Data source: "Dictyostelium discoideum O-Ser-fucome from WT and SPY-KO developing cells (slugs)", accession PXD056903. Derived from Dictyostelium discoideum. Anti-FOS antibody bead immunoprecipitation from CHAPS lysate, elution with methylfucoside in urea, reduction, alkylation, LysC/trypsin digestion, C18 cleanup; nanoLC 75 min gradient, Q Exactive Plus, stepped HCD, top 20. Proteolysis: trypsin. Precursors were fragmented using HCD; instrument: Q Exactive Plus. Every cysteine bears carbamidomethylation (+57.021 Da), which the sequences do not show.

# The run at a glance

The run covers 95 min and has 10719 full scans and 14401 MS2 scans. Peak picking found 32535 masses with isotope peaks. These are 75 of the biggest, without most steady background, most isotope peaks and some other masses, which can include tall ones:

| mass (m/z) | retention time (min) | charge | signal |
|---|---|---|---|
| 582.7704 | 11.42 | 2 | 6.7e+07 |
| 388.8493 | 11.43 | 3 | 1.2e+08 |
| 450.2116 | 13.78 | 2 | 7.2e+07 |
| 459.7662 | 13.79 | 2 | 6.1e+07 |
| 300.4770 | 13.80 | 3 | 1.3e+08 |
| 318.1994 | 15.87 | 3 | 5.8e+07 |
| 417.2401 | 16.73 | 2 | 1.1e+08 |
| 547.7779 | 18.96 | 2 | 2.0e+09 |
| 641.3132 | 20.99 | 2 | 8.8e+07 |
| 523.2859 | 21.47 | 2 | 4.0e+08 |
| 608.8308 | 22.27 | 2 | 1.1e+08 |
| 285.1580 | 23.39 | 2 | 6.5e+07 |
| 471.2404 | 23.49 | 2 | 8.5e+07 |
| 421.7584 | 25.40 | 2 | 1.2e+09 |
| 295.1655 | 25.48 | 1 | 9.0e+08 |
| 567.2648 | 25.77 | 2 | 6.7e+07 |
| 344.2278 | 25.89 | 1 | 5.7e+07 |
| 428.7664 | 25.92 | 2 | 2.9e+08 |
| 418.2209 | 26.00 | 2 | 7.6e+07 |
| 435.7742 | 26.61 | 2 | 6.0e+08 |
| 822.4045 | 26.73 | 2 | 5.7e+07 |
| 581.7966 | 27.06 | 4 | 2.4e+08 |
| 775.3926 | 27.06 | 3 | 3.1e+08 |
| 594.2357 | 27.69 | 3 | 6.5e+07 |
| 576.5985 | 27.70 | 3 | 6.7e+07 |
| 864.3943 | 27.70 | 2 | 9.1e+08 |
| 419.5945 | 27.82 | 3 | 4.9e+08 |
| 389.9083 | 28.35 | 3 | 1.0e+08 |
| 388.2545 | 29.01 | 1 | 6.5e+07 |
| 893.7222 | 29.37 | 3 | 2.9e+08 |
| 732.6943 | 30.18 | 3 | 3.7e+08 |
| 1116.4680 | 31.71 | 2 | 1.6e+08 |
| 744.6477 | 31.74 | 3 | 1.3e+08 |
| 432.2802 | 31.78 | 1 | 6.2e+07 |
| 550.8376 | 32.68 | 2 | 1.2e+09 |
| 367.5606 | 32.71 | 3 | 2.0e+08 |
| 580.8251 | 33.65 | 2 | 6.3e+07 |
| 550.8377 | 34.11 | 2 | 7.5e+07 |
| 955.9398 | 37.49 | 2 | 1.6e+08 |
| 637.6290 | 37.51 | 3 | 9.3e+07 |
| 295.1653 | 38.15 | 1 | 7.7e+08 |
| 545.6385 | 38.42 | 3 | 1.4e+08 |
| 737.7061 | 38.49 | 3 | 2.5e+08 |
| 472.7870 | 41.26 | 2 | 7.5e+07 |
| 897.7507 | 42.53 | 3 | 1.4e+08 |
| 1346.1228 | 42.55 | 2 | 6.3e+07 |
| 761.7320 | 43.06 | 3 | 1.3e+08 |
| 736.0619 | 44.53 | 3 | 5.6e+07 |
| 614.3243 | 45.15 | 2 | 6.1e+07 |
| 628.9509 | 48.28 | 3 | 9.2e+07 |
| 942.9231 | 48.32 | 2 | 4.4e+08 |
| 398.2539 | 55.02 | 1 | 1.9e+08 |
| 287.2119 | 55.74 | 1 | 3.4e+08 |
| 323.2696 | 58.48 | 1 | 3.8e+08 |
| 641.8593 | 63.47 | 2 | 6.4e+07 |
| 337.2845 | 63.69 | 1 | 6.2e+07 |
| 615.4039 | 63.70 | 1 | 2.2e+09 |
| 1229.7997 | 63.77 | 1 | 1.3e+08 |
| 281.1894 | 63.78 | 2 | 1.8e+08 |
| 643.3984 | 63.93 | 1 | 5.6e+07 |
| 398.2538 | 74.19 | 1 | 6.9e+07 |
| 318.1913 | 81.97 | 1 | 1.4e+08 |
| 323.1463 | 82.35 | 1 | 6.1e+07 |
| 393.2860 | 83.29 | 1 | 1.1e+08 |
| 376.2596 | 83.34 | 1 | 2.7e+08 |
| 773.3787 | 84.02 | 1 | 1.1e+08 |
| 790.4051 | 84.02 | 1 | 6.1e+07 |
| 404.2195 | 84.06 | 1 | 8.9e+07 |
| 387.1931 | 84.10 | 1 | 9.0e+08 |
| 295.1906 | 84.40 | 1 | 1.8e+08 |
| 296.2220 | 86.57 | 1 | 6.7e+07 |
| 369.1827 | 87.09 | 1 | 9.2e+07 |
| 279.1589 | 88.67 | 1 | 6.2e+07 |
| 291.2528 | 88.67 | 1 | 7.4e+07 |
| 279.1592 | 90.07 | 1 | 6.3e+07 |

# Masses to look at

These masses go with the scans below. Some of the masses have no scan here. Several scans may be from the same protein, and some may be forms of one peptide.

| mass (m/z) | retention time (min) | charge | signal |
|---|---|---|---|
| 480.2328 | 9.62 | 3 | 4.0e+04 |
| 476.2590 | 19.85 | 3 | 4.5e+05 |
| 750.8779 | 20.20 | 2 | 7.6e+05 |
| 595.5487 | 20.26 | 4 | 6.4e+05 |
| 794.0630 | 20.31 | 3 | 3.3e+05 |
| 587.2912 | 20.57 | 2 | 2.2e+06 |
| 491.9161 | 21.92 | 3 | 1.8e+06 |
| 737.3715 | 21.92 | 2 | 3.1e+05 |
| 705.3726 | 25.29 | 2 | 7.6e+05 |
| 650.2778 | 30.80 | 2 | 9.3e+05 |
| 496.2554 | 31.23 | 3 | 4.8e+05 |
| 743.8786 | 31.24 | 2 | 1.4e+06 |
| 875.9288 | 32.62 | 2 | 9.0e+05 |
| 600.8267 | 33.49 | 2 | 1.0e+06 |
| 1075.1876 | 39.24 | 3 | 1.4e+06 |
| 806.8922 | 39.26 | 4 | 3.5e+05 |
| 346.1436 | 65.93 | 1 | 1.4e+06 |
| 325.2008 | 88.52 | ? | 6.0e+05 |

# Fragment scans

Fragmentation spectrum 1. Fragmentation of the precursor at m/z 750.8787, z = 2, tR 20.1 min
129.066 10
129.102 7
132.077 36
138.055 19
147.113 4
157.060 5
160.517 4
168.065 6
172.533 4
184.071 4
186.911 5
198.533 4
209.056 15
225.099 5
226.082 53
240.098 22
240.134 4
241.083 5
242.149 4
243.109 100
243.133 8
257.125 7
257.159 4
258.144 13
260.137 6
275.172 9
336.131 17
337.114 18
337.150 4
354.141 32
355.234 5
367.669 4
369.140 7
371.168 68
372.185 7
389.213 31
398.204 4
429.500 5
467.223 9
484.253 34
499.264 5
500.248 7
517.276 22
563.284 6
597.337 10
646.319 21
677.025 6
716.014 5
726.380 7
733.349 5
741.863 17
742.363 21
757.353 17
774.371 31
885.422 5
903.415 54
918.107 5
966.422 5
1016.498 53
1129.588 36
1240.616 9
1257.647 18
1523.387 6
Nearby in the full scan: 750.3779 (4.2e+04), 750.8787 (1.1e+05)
What each peak is: [(147.113, "y1"), (275.172, "y2"), (389.213, "y3"), (517.276, "y4"), (646.319, "y5"), (774.371, "y6"), (903.415, "y7"), (1016.498, "y8"), (1129.588, "y9"), (1257.647, "y10"), (243.109, "b2"), (371.168, "b3"), (484.253, "b4"), (597.337, "b5"), (726.380, "b6"), (129.102, "y1-H2O"), (257.159, "y2-H2O"), (258.144, "y2-NH3"), (372.185, "y3-NH3"), (499.264, "y4-H2O"), (500.248, "y4-NH3"), (757.353, "y6-NH3"), (1240.616, "y10-NH3"), (225.099, "b2-H2O"), (226.082, "b2-NH3"), (354.141, "b3-NH3"), (467.223, "b4-NH3"), (741.863, "precursor-NH3²⁺"), (242.149, "internal QL"), (243.133, "internal LE"), (257.125, "internal QQ"), (355.234, "internal QLL"), (742.363, "precursor-NH3²⁺ isotope")]
Plausible peptides:
1) NQQLLEQEQNQK selected as M+1: secure, 99%
Source protein: cAMP-inducible prespore protein D7 (D7, P54682)

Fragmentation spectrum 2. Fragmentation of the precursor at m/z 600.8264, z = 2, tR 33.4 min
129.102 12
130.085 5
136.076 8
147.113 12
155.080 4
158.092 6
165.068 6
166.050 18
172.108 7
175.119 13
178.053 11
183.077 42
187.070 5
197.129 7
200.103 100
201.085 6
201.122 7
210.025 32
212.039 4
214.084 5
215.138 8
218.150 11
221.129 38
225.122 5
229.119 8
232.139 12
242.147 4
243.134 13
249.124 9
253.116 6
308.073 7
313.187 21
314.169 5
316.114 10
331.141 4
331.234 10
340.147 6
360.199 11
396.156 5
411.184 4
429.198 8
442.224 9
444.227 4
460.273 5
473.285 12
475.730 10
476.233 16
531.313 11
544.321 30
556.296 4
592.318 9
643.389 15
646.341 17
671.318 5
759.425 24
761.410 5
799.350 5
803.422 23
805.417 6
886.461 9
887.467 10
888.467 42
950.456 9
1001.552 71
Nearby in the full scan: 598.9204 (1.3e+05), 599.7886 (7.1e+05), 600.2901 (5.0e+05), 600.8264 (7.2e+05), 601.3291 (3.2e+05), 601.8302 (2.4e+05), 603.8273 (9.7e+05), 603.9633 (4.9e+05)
What each peak is: [(147.113, "y1"), (218.150, "y2"), (331.234, "y3"), (460.273, "y4"), (531.313, "y5"), (646.341, "y6"), (759.425, "y7"), (888.467, "y8"), (1001.552, "y9"), (200.103, "b2"), (313.187, "b3"), (442.224, "b4"), (129.102, "y1-H2O"), (130.085, "y1-NH3"), (201.122, "y2-NH3"), (183.077, "b2-NH3"), (172.108, "a2"), (592.318, "precursor-NH3²⁺"), (187.070, "internal DA"), (201.085, "internal AE"), (215.138, "internal LE-CO"), (225.122, "internal LE-H2O"), (229.119, "internal LD"), (243.134, "internal LE"), (314.169, "internal AEL"), (316.114, "internal DAE"), (429.198, "internal ELDA")]
Plausible peptides:
1) AQLELDAELAK: secure, 99%
Source protein: cAMP-inducible prespore protein D7 (D7, P54682)
Probable co-eluting peptide: TFM[+15.9949]CVALQGR, charge 2, m/z 599.79; its peaks: y1 175.119, y2 232.139, b2 249.124, y3 360.199, b3 396.156, y4 473.285, y5 544.321, y6 643.389, y7 803.422, y8 950.456

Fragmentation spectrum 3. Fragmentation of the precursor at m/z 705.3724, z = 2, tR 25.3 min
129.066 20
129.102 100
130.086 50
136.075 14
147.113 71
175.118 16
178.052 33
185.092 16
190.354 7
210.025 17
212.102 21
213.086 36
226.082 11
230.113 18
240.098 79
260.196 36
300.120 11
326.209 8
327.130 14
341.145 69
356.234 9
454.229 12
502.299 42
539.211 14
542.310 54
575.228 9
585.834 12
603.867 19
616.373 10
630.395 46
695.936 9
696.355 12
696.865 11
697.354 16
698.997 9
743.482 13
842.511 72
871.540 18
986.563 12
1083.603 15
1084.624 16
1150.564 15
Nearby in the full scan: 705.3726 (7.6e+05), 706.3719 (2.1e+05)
What each peak is: [(147.113, "y1"), (260.196, "y2"), (502.299, "y4"), (630.395, "y5"), (743.482, "y6"), (871.540, "y7"), (986.563, "y8"), (1083.603, "y9"), (542.310, "y9²⁺"), (585.834, "y10²⁺"), (240.098, "b2"), (327.130, "b3"), (539.211, "b5"), (1150.564, "b10"), (129.102, "y1-H2O"), (130.086, "y1-NH3"), (212.102, "a2"), (696.865, "precursor-NH3²⁺"), (185.092, "internal SP"), (213.086, "internal PD"), (300.120, "internal SPD"), (341.145, "internal PDQ"), (454.229, "internal PDQI")]
Plausible peptides:
1) [-17.0265]-QQSPDQIKNQLK: secure, 99%
Source protein: cAMP-inducible prespore protein D7 (D7, P54682)

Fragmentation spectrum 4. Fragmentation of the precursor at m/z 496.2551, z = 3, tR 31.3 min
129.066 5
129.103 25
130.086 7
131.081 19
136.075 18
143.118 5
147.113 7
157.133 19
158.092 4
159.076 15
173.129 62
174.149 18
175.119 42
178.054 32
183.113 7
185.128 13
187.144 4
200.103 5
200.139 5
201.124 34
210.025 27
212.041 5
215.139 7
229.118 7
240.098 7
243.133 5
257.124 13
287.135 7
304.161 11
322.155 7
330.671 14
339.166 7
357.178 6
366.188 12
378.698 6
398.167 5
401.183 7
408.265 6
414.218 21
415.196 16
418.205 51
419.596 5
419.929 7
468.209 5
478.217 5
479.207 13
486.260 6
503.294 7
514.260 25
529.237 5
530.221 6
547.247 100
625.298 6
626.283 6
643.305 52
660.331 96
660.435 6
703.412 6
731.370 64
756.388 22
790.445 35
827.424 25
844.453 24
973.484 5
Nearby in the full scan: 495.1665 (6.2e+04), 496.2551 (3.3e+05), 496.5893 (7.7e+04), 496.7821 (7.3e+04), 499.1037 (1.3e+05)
What each peak is: [(175.119, "y1"), (304.161, "y2"), (418.205, "y3"), (547.247, "y4"), (660.331, "y5"), (330.671, "y5²⁺"), (731.370, "y6"), (366.188, "y6²⁺"), (844.453, "y7"), (159.076, "b2"), (287.135, "b3"), (415.196, "b4"), (514.260, "b5"), (643.305, "b6"), (756.388, "b7"), (827.424, "b8"), (158.092, "y1-NH3"), (401.183, "y3-NH3"), (529.237, "y4-H2O"), (530.221, "y4-NH3"), (322.155, "y5-NH3²⁺"), (414.218, "y7-NH3²⁺"), (398.167, "b4-NH3"), (625.298, "b6-H2O"), (626.283, "b6-NH3"), (131.081, "a2"), (157.133, "internal IA-CO"), (185.128, "internal IA"), (200.103, "internal AQ"), (201.124, "internal VE-CO"), (215.139, "internal EI-CO"), (229.118, "internal VE"), (243.133, "internal EI"), (257.124, "internal QQ"), (339.166, "internal QVE-H2O"), (357.178, "internal QVE")]
Plausible peptides:
1) SAQQVEIALENER: secure, 99%
Source protein: cAMP-inducible prespore protein D7 (D7, P54682)

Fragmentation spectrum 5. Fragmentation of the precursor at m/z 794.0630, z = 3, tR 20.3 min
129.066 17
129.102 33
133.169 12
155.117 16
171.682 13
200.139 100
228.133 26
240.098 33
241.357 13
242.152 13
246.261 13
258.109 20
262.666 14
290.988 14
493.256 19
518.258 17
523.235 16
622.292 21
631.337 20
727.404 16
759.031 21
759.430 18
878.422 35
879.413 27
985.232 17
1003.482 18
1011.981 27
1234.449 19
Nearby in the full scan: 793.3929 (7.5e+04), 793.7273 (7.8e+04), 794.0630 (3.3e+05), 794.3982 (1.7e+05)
What each peak is: [(518.258, "y4"), (631.337, "y5"), (759.430, "y6"), (1011.981, "y16²⁺"), (228.133, "b2"), (493.256, "b4"), (622.292, "b5"), (878.422, "b7"), (129.102, "y1-H2O"), (1003.482, "y16-NH3²⁺"), (200.139, "a2"), (240.098, "internal EQ-H2O"), (258.109, "internal EQ")]
Plausible peptides:
1) NIQHEQQIQEQQDKLNQEK selected as M+2: probable, 90%
Source protein: cAMP-inducible prespore protein D7 (D7, P54682)

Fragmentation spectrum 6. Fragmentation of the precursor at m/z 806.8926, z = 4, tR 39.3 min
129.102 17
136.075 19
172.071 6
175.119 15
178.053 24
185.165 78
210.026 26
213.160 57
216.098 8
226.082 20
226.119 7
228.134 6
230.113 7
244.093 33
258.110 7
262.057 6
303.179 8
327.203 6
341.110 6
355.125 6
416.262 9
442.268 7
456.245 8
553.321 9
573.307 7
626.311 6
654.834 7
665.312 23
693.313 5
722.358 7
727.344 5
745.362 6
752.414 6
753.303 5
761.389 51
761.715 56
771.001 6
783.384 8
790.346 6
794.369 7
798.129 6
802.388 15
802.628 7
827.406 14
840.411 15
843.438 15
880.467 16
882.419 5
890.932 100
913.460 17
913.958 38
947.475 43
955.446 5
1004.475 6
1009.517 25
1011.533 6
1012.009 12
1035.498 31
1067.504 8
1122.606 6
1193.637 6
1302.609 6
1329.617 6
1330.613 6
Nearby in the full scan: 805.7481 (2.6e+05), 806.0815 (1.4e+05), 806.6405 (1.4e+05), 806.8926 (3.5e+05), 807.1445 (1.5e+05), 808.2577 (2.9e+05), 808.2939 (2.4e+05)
What each peak is: [(175.119, "y1"), (303.179, "y2"), (416.262, "y3"), (553.321, "y4"), (752.414, "y6"), (880.467, "y7"), (1009.517, "y8"), (1122.606, "y9"), (1193.637, "y10"), (654.834, "y11²⁺"), (783.384, "y13²⁺"), (840.411, "y14²⁺"), (890.932, "y15²⁺"), (947.475, "y16²⁺"), (1012.009, "y17²⁺"), (213.160, "b2"), (442.268, "b4"), (573.307, "b5"), (843.438, "b8"), (1329.617, "b12"), (882.419, "y15-NH3²⁺"), (727.344, "b7-NH3"), (955.446, "b9-NH3"), (185.165, "a2"), (172.071, "internal GN"), (216.098, "internal TN"), (226.082, "internal EN-H2O"), (230.113, "internal TQ"), (244.093, "internal EN"), (258.110, "internal EQ"), (1330.613, "b12 isotope")]
Plausible peptides:
1) IVTQMGNVENNEITNEQDAIEQAQHLQR selected as M+2: secure, 99%
Source protein: cAMP-inducible prespore protein D7 (D7, P54682)

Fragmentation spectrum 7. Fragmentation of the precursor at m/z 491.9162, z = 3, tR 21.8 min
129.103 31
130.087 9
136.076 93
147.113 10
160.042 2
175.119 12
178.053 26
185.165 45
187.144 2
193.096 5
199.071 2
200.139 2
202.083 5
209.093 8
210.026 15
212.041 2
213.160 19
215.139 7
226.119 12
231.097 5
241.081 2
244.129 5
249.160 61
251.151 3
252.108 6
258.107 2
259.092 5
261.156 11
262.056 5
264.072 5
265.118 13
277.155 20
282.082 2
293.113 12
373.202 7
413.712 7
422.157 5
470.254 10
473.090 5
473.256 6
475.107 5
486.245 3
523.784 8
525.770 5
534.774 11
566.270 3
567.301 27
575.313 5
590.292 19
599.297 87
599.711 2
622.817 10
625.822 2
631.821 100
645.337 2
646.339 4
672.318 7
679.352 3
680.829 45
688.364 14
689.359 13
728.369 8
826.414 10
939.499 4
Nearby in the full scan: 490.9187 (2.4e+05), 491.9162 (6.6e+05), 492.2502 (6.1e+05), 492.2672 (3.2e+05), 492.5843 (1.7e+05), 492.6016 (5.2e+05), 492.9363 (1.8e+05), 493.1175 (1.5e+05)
What each peak is: [(147.113, "y1"), (261.156, "y2"), (575.313, "y5"), (689.359, "y6"), (826.414, "y7"), (413.712, "y7²⁺"), (939.499, "y8"), (470.254, "y8²⁺"), (534.774, "y9²⁺"), (599.297, "y10²⁺"), (680.829, "y11²⁺"), (277.155, "b2"), (129.103, "y1-H2O"), (130.087, "y1-NH3"), (244.129, "y2-NH3"), (525.770, "y9-H2O²⁺"), (590.292, "y10-H2O²⁺"), (249.160, "a2"), (486.245, "precursor-NH3³⁺"), (202.083, "internal NS"), (231.097, "internal EE-CO"), (241.081, "internal EE-H2O"), (251.151, "internal IH"), (252.108, "internal HN"), (259.092, "internal EE"), (265.118, "internal YE-CO"), (293.113, "internal YE"), (422.157, "internal YEE"), (136.076, "Imm-Y")]
Plausible peptides:
1) LYEEIHNSNLNK: secure, 99%
Source protein: cAMP-inducible prespore protein D7 (D7, P54682)

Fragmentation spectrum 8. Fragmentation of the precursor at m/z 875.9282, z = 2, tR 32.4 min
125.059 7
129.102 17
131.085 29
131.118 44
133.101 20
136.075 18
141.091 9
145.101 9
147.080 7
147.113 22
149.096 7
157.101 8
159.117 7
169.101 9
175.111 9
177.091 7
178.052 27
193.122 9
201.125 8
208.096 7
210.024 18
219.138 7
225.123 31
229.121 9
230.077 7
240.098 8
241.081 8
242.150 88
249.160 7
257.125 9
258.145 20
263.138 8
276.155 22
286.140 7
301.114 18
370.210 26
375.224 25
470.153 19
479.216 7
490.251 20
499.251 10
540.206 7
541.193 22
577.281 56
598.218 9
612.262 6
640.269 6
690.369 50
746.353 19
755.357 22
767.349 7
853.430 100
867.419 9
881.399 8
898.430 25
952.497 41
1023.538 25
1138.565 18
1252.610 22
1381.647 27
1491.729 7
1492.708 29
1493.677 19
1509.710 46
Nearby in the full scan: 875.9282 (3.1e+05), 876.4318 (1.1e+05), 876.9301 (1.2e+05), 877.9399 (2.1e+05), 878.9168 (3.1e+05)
What each peak is: [(147.113, "y1"), (276.155, "y2"), (375.224, "y3"), (490.251, "y4"), (577.281, "y5"), (690.369, "y6"), (853.430, "y7"), (952.497, "y8"), (1023.538, "y9"), (1138.565, "y10"), (1252.610, "y11"), (1381.647, "y12"), (1509.710, "y13"), (755.357, "y13²⁺"), (242.150, "b2"), (370.210, "b3"), (499.251, "b4"), (898.430, "b8"), (129.102, "y1-H2O"), (258.145, "y2-H2O"), (746.353, "y13-H2O²⁺"), (225.123, "b2-NH3"), (881.399, "b8-NH3"), (867.419, "precursor-NH3²⁺"), (201.125, "internal LS"), (230.077, "internal ND"), (257.125, "internal QQ"), (263.138, "internal VY"), (286.140, "internal DAV"), (301.114, "internal NDA"), (479.216, "internal YLSD"), (136.075, "Imm-Y")]
Plausible peptides:
1) IQQENDAVYLSDVEK: secure, 99%
Source protein: cAMP-inducible prespore protein D7 (D7, P54682)

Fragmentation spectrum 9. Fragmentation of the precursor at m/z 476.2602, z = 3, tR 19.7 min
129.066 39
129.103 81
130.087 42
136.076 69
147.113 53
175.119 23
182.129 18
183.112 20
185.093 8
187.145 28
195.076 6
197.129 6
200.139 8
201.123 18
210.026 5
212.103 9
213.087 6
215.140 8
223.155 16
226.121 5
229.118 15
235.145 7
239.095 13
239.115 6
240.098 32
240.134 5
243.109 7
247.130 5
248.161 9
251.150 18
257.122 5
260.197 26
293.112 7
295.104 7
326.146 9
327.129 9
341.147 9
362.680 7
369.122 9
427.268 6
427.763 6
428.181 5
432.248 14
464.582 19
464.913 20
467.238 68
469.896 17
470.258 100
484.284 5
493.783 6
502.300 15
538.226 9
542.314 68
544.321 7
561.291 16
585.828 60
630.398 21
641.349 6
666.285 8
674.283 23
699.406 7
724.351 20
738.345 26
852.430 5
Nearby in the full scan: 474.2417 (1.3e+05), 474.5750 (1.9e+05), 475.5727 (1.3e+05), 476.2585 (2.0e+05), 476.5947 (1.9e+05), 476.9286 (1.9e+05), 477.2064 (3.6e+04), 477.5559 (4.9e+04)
Relative to scan 3, the neutral mass is about 17.03 Da heavier. The peaks in common include scan 3's y1, y2, y4, y5, y9²⁺ and y10²⁺. Shifted by that mass: that scan's b2 to 257.122.
What each peak is: [(147.113, "y1"), (260.197, "y2"), (502.300, "y4"), (630.398, "y5"), (493.783, "y8²⁺"), (542.314, "y9²⁺"), (585.828, "y10²⁺"), (257.122, "b2"), (129.103, "y1-H2O"), (130.087, "y1-NH3"), (427.763, "y7-NH3²⁺"), (641.349, "y11-NH3²⁺"), (239.115, "b2-H2O"), (240.098, "b2-NH3"), (326.146, "b3-H2O"), (327.129, "b3-NH3"), (538.226, "b5-H2O"), (666.285, "b6-H2O"), (470.258, "precursor-H2O³⁺"), (341.147, "internal PDQ"), (428.181, "internal QSPD")]
Plausible peptides:
1) QQSPDQIKNQLK: secure, 99%
Source protein: cAMP-inducible prespore protein D7 (D7, P54682)

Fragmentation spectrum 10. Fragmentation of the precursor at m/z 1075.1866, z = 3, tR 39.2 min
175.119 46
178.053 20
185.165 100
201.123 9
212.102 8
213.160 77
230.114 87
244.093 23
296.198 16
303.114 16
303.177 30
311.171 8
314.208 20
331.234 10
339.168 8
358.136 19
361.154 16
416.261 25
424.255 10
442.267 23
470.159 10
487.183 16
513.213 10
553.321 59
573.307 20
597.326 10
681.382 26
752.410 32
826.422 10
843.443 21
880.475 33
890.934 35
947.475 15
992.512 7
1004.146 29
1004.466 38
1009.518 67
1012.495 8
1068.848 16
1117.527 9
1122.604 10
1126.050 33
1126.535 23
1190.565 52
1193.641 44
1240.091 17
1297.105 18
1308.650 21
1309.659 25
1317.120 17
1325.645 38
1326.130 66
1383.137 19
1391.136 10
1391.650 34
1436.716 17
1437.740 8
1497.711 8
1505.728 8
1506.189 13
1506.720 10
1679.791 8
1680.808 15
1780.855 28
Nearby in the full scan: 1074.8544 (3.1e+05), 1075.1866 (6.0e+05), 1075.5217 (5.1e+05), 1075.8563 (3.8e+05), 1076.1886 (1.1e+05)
What each peak is: [(175.119, "y1"), (303.177, "y2"), (416.261, "y3"), (553.321, "y4"), (681.382, "y5"), (752.410, "y6"), (880.475, "y7"), (1009.518, "y8"), (1122.604, "y9"), (1193.641, "y10"), (597.326, "y10²⁺"), (1308.650, "y11"), (1436.716, "y12"), (1679.791, "y14"), (1780.855, "y15"), (890.934, "y15²⁺"), (947.475, "y16²⁺"), (1126.050, "y19²⁺"), (1190.565, "y20²⁺"), (1240.091, "y21²⁺"), (1297.105, "y22²⁺"), (1325.645, "y23²⁺"), (1391.136, "y24²⁺"), (213.160, "b2"), (314.208, "b3"), (442.267, "b4"), (573.307, "b5"), (843.443, "b8"), (1117.527, "y19-NH3²⁺"), (1317.120, "y23-NH3²⁺"), (296.198, "b3-H2O"), (424.255, "b4-H2O"), (826.422, "b8-NH3"), (185.165, "a2"), (1068.848, "precursor-H2O³⁺"), (201.123, "internal VT"), (212.102, "internal TQ-H2O"), (230.114, "internal TQ"), (244.093, "internal EN"), (303.114, "internal MGN"), (358.136, "internal ENN"), (361.154, "internal TQM"), (487.183, "internal ENNE"), (1309.659, "y11 isotope"), (1680.808, "y14 isotope")]
Plausible peptides:
1) IVTQMGNVENNEITNEQDAIEQAQHLQR selected as M+1: secure, 99%
Source protein: cAMP-inducible prespore protein D7 (D7, P54682)

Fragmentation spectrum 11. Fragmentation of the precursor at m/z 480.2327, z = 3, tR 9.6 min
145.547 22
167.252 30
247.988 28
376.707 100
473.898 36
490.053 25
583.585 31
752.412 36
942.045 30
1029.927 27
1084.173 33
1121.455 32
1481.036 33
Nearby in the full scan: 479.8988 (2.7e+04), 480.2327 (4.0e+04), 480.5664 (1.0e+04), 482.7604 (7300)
What each peak is: [(752.412, "y7"), (376.707, "y7²⁺"), (473.898, "precursor-H2O³⁺")]
Plausible peptides:
1) QQNGNGSPAVNSHK selected as M+1: uncertain, 60%
Source protein: cAMP-inducible prespore protein D7 (D7, P54682), if the peptide is right

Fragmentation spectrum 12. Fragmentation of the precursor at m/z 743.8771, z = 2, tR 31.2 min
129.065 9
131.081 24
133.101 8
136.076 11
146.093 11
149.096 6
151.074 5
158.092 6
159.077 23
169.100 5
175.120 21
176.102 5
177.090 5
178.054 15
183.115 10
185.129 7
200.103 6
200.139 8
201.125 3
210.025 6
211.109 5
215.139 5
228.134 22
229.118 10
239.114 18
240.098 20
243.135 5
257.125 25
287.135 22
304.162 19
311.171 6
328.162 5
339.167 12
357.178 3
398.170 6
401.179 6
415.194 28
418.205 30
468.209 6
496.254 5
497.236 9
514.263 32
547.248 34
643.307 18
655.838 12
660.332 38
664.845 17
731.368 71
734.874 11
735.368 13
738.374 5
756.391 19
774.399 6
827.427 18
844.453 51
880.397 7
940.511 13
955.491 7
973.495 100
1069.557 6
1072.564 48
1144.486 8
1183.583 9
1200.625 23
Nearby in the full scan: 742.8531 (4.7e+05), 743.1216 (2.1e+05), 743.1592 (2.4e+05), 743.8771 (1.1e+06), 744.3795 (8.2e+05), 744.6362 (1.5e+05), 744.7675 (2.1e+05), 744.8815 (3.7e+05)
Same neutral mass as scan 4, at another charge and at about the same time. The peaks in common include scan 4's b8, y1, y2, y3, y4, y5, y6 and y7.
What each peak is: [(175.120, "y1"), (304.162, "y2"), (418.205, "y3"), (547.248, "y4"), (660.332, "y5"), (731.368, "y6"), (844.453, "y7"), (973.495, "y8"), (1072.564, "y9"), (1200.625, "y10"), (664.845, "y11²⁺"), (159.077, "b2"), (287.135, "b3"), (415.194, "b4"), (514.263, "b5"), (643.307, "b6"), (756.391, "b7"), (827.427, "b8"), (940.511, "b9"), (1069.557, "b10"), (158.092, "y1-NH3"), (401.179, "y3-NH3"), (955.491, "y8-H2O"), (655.838, "y11-H2O²⁺"), (398.170, "b4-NH3"), (496.254, "b5-H2O"), (497.236, "b5-NH3"), (738.374, "b7-H2O"), (131.081, "a2"), (734.874, "precursor-H2O²⁺"), (735.368, "precursor-NH3²⁺"), (185.129, "internal IA"), (200.103, "internal AQ"), (200.139, "internal QV-CO"), (201.125, "internal VE-CO"), (211.109, "internal VE-H2O"), (215.139, "internal EI-CO"), (228.134, "internal QV"), (229.118, "internal VE"), (243.135, "internal EI"), (257.125, "internal QQ"), (328.162, "internal AQQ"), (339.167, "internal QVE-H2O"), (357.178, "internal QVE")]
Plausible peptides:
1) SAQQVEIALENER: secure, 99%
Source protein: cAMP-inducible prespore protein D7 (D7, P54682)

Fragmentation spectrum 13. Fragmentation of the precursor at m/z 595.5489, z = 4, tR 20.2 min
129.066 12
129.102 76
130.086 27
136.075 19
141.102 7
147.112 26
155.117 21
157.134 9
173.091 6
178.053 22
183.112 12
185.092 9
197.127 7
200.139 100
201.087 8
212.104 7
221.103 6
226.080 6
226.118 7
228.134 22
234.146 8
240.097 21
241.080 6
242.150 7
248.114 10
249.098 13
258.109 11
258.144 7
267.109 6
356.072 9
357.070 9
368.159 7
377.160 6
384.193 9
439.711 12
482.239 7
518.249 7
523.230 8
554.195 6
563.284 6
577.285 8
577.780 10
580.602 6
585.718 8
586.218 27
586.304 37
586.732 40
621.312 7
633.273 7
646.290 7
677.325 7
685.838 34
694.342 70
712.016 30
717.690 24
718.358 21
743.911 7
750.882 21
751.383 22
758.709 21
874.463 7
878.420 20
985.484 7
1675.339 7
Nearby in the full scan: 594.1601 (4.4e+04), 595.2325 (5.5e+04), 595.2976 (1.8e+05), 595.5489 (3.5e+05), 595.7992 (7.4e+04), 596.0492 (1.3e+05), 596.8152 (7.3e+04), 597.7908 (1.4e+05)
What each peak is: [(147.112, "y1"), (518.249, "y4"), (874.463, "y7"), (694.342, "y11²⁺"), (750.882, "y12²⁺"), (586.304, "y14³⁺"), (717.690, "y17³⁺"), (228.134, "b2"), (878.420, "b7"), (439.711, "b7²⁺"), (129.102, "y1-H2O"), (130.086, "y1-NH3"), (258.144, "y2-H2O"), (985.484, "y8-NH3"), (621.312, "y10-H2O²⁺"), (685.838, "y11-NH3²⁺"), (200.139, "a2"), (240.097, "internal EQ-H2O"), (242.150, "internal IQ"), (249.098, "internal HE-H2O"), (258.109, "internal EQ"), (267.109, "internal HE"), (751.383, "y12²⁺ isotope")]
Plausible peptides:
1) NIQHEQQIQEQQDKLNQEK selected as M+1: probable, 90%
Source protein: cAMP-inducible prespore protein D7 (D7, P54682)

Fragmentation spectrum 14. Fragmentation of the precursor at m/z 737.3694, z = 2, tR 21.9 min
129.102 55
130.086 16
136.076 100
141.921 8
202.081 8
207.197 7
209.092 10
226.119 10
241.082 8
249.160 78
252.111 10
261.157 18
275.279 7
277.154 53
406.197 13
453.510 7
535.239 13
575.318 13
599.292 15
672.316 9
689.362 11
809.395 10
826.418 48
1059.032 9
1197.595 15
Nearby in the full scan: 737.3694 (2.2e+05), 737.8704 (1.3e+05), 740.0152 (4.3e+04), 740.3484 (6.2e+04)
Same neutral mass as scan 7, at another charge and at about the same time. Shared peaks include scan 7's b2, y2, y5, y6, y7 and y10²⁺.
What each peak is: [(261.157, "y2"), (575.318, "y5"), (689.362, "y6"), (826.418, "y7"), (1197.595, "y10"), (599.292, "y10²⁺"), (277.154, "b2"), (406.197, "b3"), (535.239, "b4"), (129.102, "y1-H2O"), (130.086, "y1-NH3"), (809.395, "y7-NH3"), (672.316, "y11-NH3²⁺"), (249.160, "a2"), (202.081, "internal NS"), (252.111, "internal HN"), (136.076, "Imm-Y")]
Plausible peptides:
1) LYEEIHNSNLNK: secure, 99%
Source protein: cAMP-inducible prespore protein D7 (D7, P54682)

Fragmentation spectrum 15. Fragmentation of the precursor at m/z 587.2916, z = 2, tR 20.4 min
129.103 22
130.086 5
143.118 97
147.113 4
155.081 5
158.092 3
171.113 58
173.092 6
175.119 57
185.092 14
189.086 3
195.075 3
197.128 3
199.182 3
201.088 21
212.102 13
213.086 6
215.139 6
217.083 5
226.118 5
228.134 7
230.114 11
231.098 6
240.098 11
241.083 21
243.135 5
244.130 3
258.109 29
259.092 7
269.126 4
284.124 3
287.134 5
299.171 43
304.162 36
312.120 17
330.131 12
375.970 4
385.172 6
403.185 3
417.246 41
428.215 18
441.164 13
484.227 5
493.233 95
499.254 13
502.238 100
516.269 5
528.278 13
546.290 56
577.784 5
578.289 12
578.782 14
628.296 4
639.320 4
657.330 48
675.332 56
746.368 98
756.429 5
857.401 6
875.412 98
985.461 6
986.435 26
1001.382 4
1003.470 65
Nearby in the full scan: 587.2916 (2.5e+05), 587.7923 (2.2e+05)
What each peak is: [(175.119, "y1"), (304.162, "y2"), (417.246, "y3"), (546.290, "y4"), (675.332, "y5"), (746.368, "y6"), (875.412, "y7"), (1003.470, "y8"), (502.238, "y8²⁺"), (171.113, "b2"), (299.171, "b3"), (428.215, "b4"), (499.254, "b5"), (628.296, "b6"), (158.092, "y1-NH3"), (287.134, "y2-NH3"), (528.278, "y4-H2O"), (857.401, "y7-H2O"), (985.461, "y8-H2O"), (986.435, "y8-NH3"), (493.233, "y8-H2O²⁺"), (143.118, "a2"), (578.289, "precursor-H2O²⁺"), (578.782, "precursor-NH3²⁺"), (173.092, "internal EA-CO"), (201.088, "internal EA"), (215.139, "internal EI-CO"), (228.134, "internal VQ"), (230.114, "internal QE-CO"), (231.098, "internal EE-CO"), (240.098, "internal QE-H2O"), (241.083, "internal EE-H2O"), (243.135, "internal EI"), (258.109, "internal QE"), (259.092, "internal EE"), (312.120, "internal EAE-H2O"), (330.131, "internal EAE")]
Plausible peptides:
1) AVQEAEEIER: secure, 99%
Source protein: cAMP-inducible prespore protein D7 (D7, P54682)

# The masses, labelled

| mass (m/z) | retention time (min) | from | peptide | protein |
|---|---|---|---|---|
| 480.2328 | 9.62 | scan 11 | QQNGNGSPAVNSHK selected as M+1 (uncertain) | D7, if the peptide is right |
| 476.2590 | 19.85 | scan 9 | QQSPDQIKNQLK | D7 |
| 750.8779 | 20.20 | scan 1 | NQQLLEQEQNQK selected as M+1 | D7 |
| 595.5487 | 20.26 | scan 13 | NIQHEQQIQEQQDKLNQEK selected as M+1 | D7 |
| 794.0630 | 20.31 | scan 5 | NIQHEQQIQEQQDKLNQEK selected as M+2 | D7 |
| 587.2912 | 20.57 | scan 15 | AVQEAEEIER | D7 |
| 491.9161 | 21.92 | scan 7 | LYEEIHNSNLNK | D7 |
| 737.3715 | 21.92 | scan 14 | LYEEIHNSNLNK | D7 |
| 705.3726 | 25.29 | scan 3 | [-17.0265]-QQSPDQIKNQLK | D7 |
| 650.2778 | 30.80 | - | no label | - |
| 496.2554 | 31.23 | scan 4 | SAQQVEIALENER | D7 |
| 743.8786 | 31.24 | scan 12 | SAQQVEIALENER | D7 |
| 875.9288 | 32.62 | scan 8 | IQQENDAVYLSDVEK | D7 |
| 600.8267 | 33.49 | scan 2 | AQLELDAELAK | D7 |
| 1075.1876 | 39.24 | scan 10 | IVTQMGNVENNEITNEQDAIEQAQHLQR selected as M+1 | D7 |
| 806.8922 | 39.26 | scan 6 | IVTQMGNVENNEITNEQDAIEQAQHLQR selected as M+2 | D7 |
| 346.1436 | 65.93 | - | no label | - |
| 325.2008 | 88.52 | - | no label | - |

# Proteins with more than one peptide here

- Scans 1, 2, 3, 4, 5, 6, 7, 8, 9, 10, 12, 13, 14 and 15: 9 peptides of cAMP-inducible prespore protein D7 (D7, P54682). These scans cover residues 577-589, 602-623, 638-665, 767-792 and 808-850 of its 850 residues. Scan 11 may belong here too.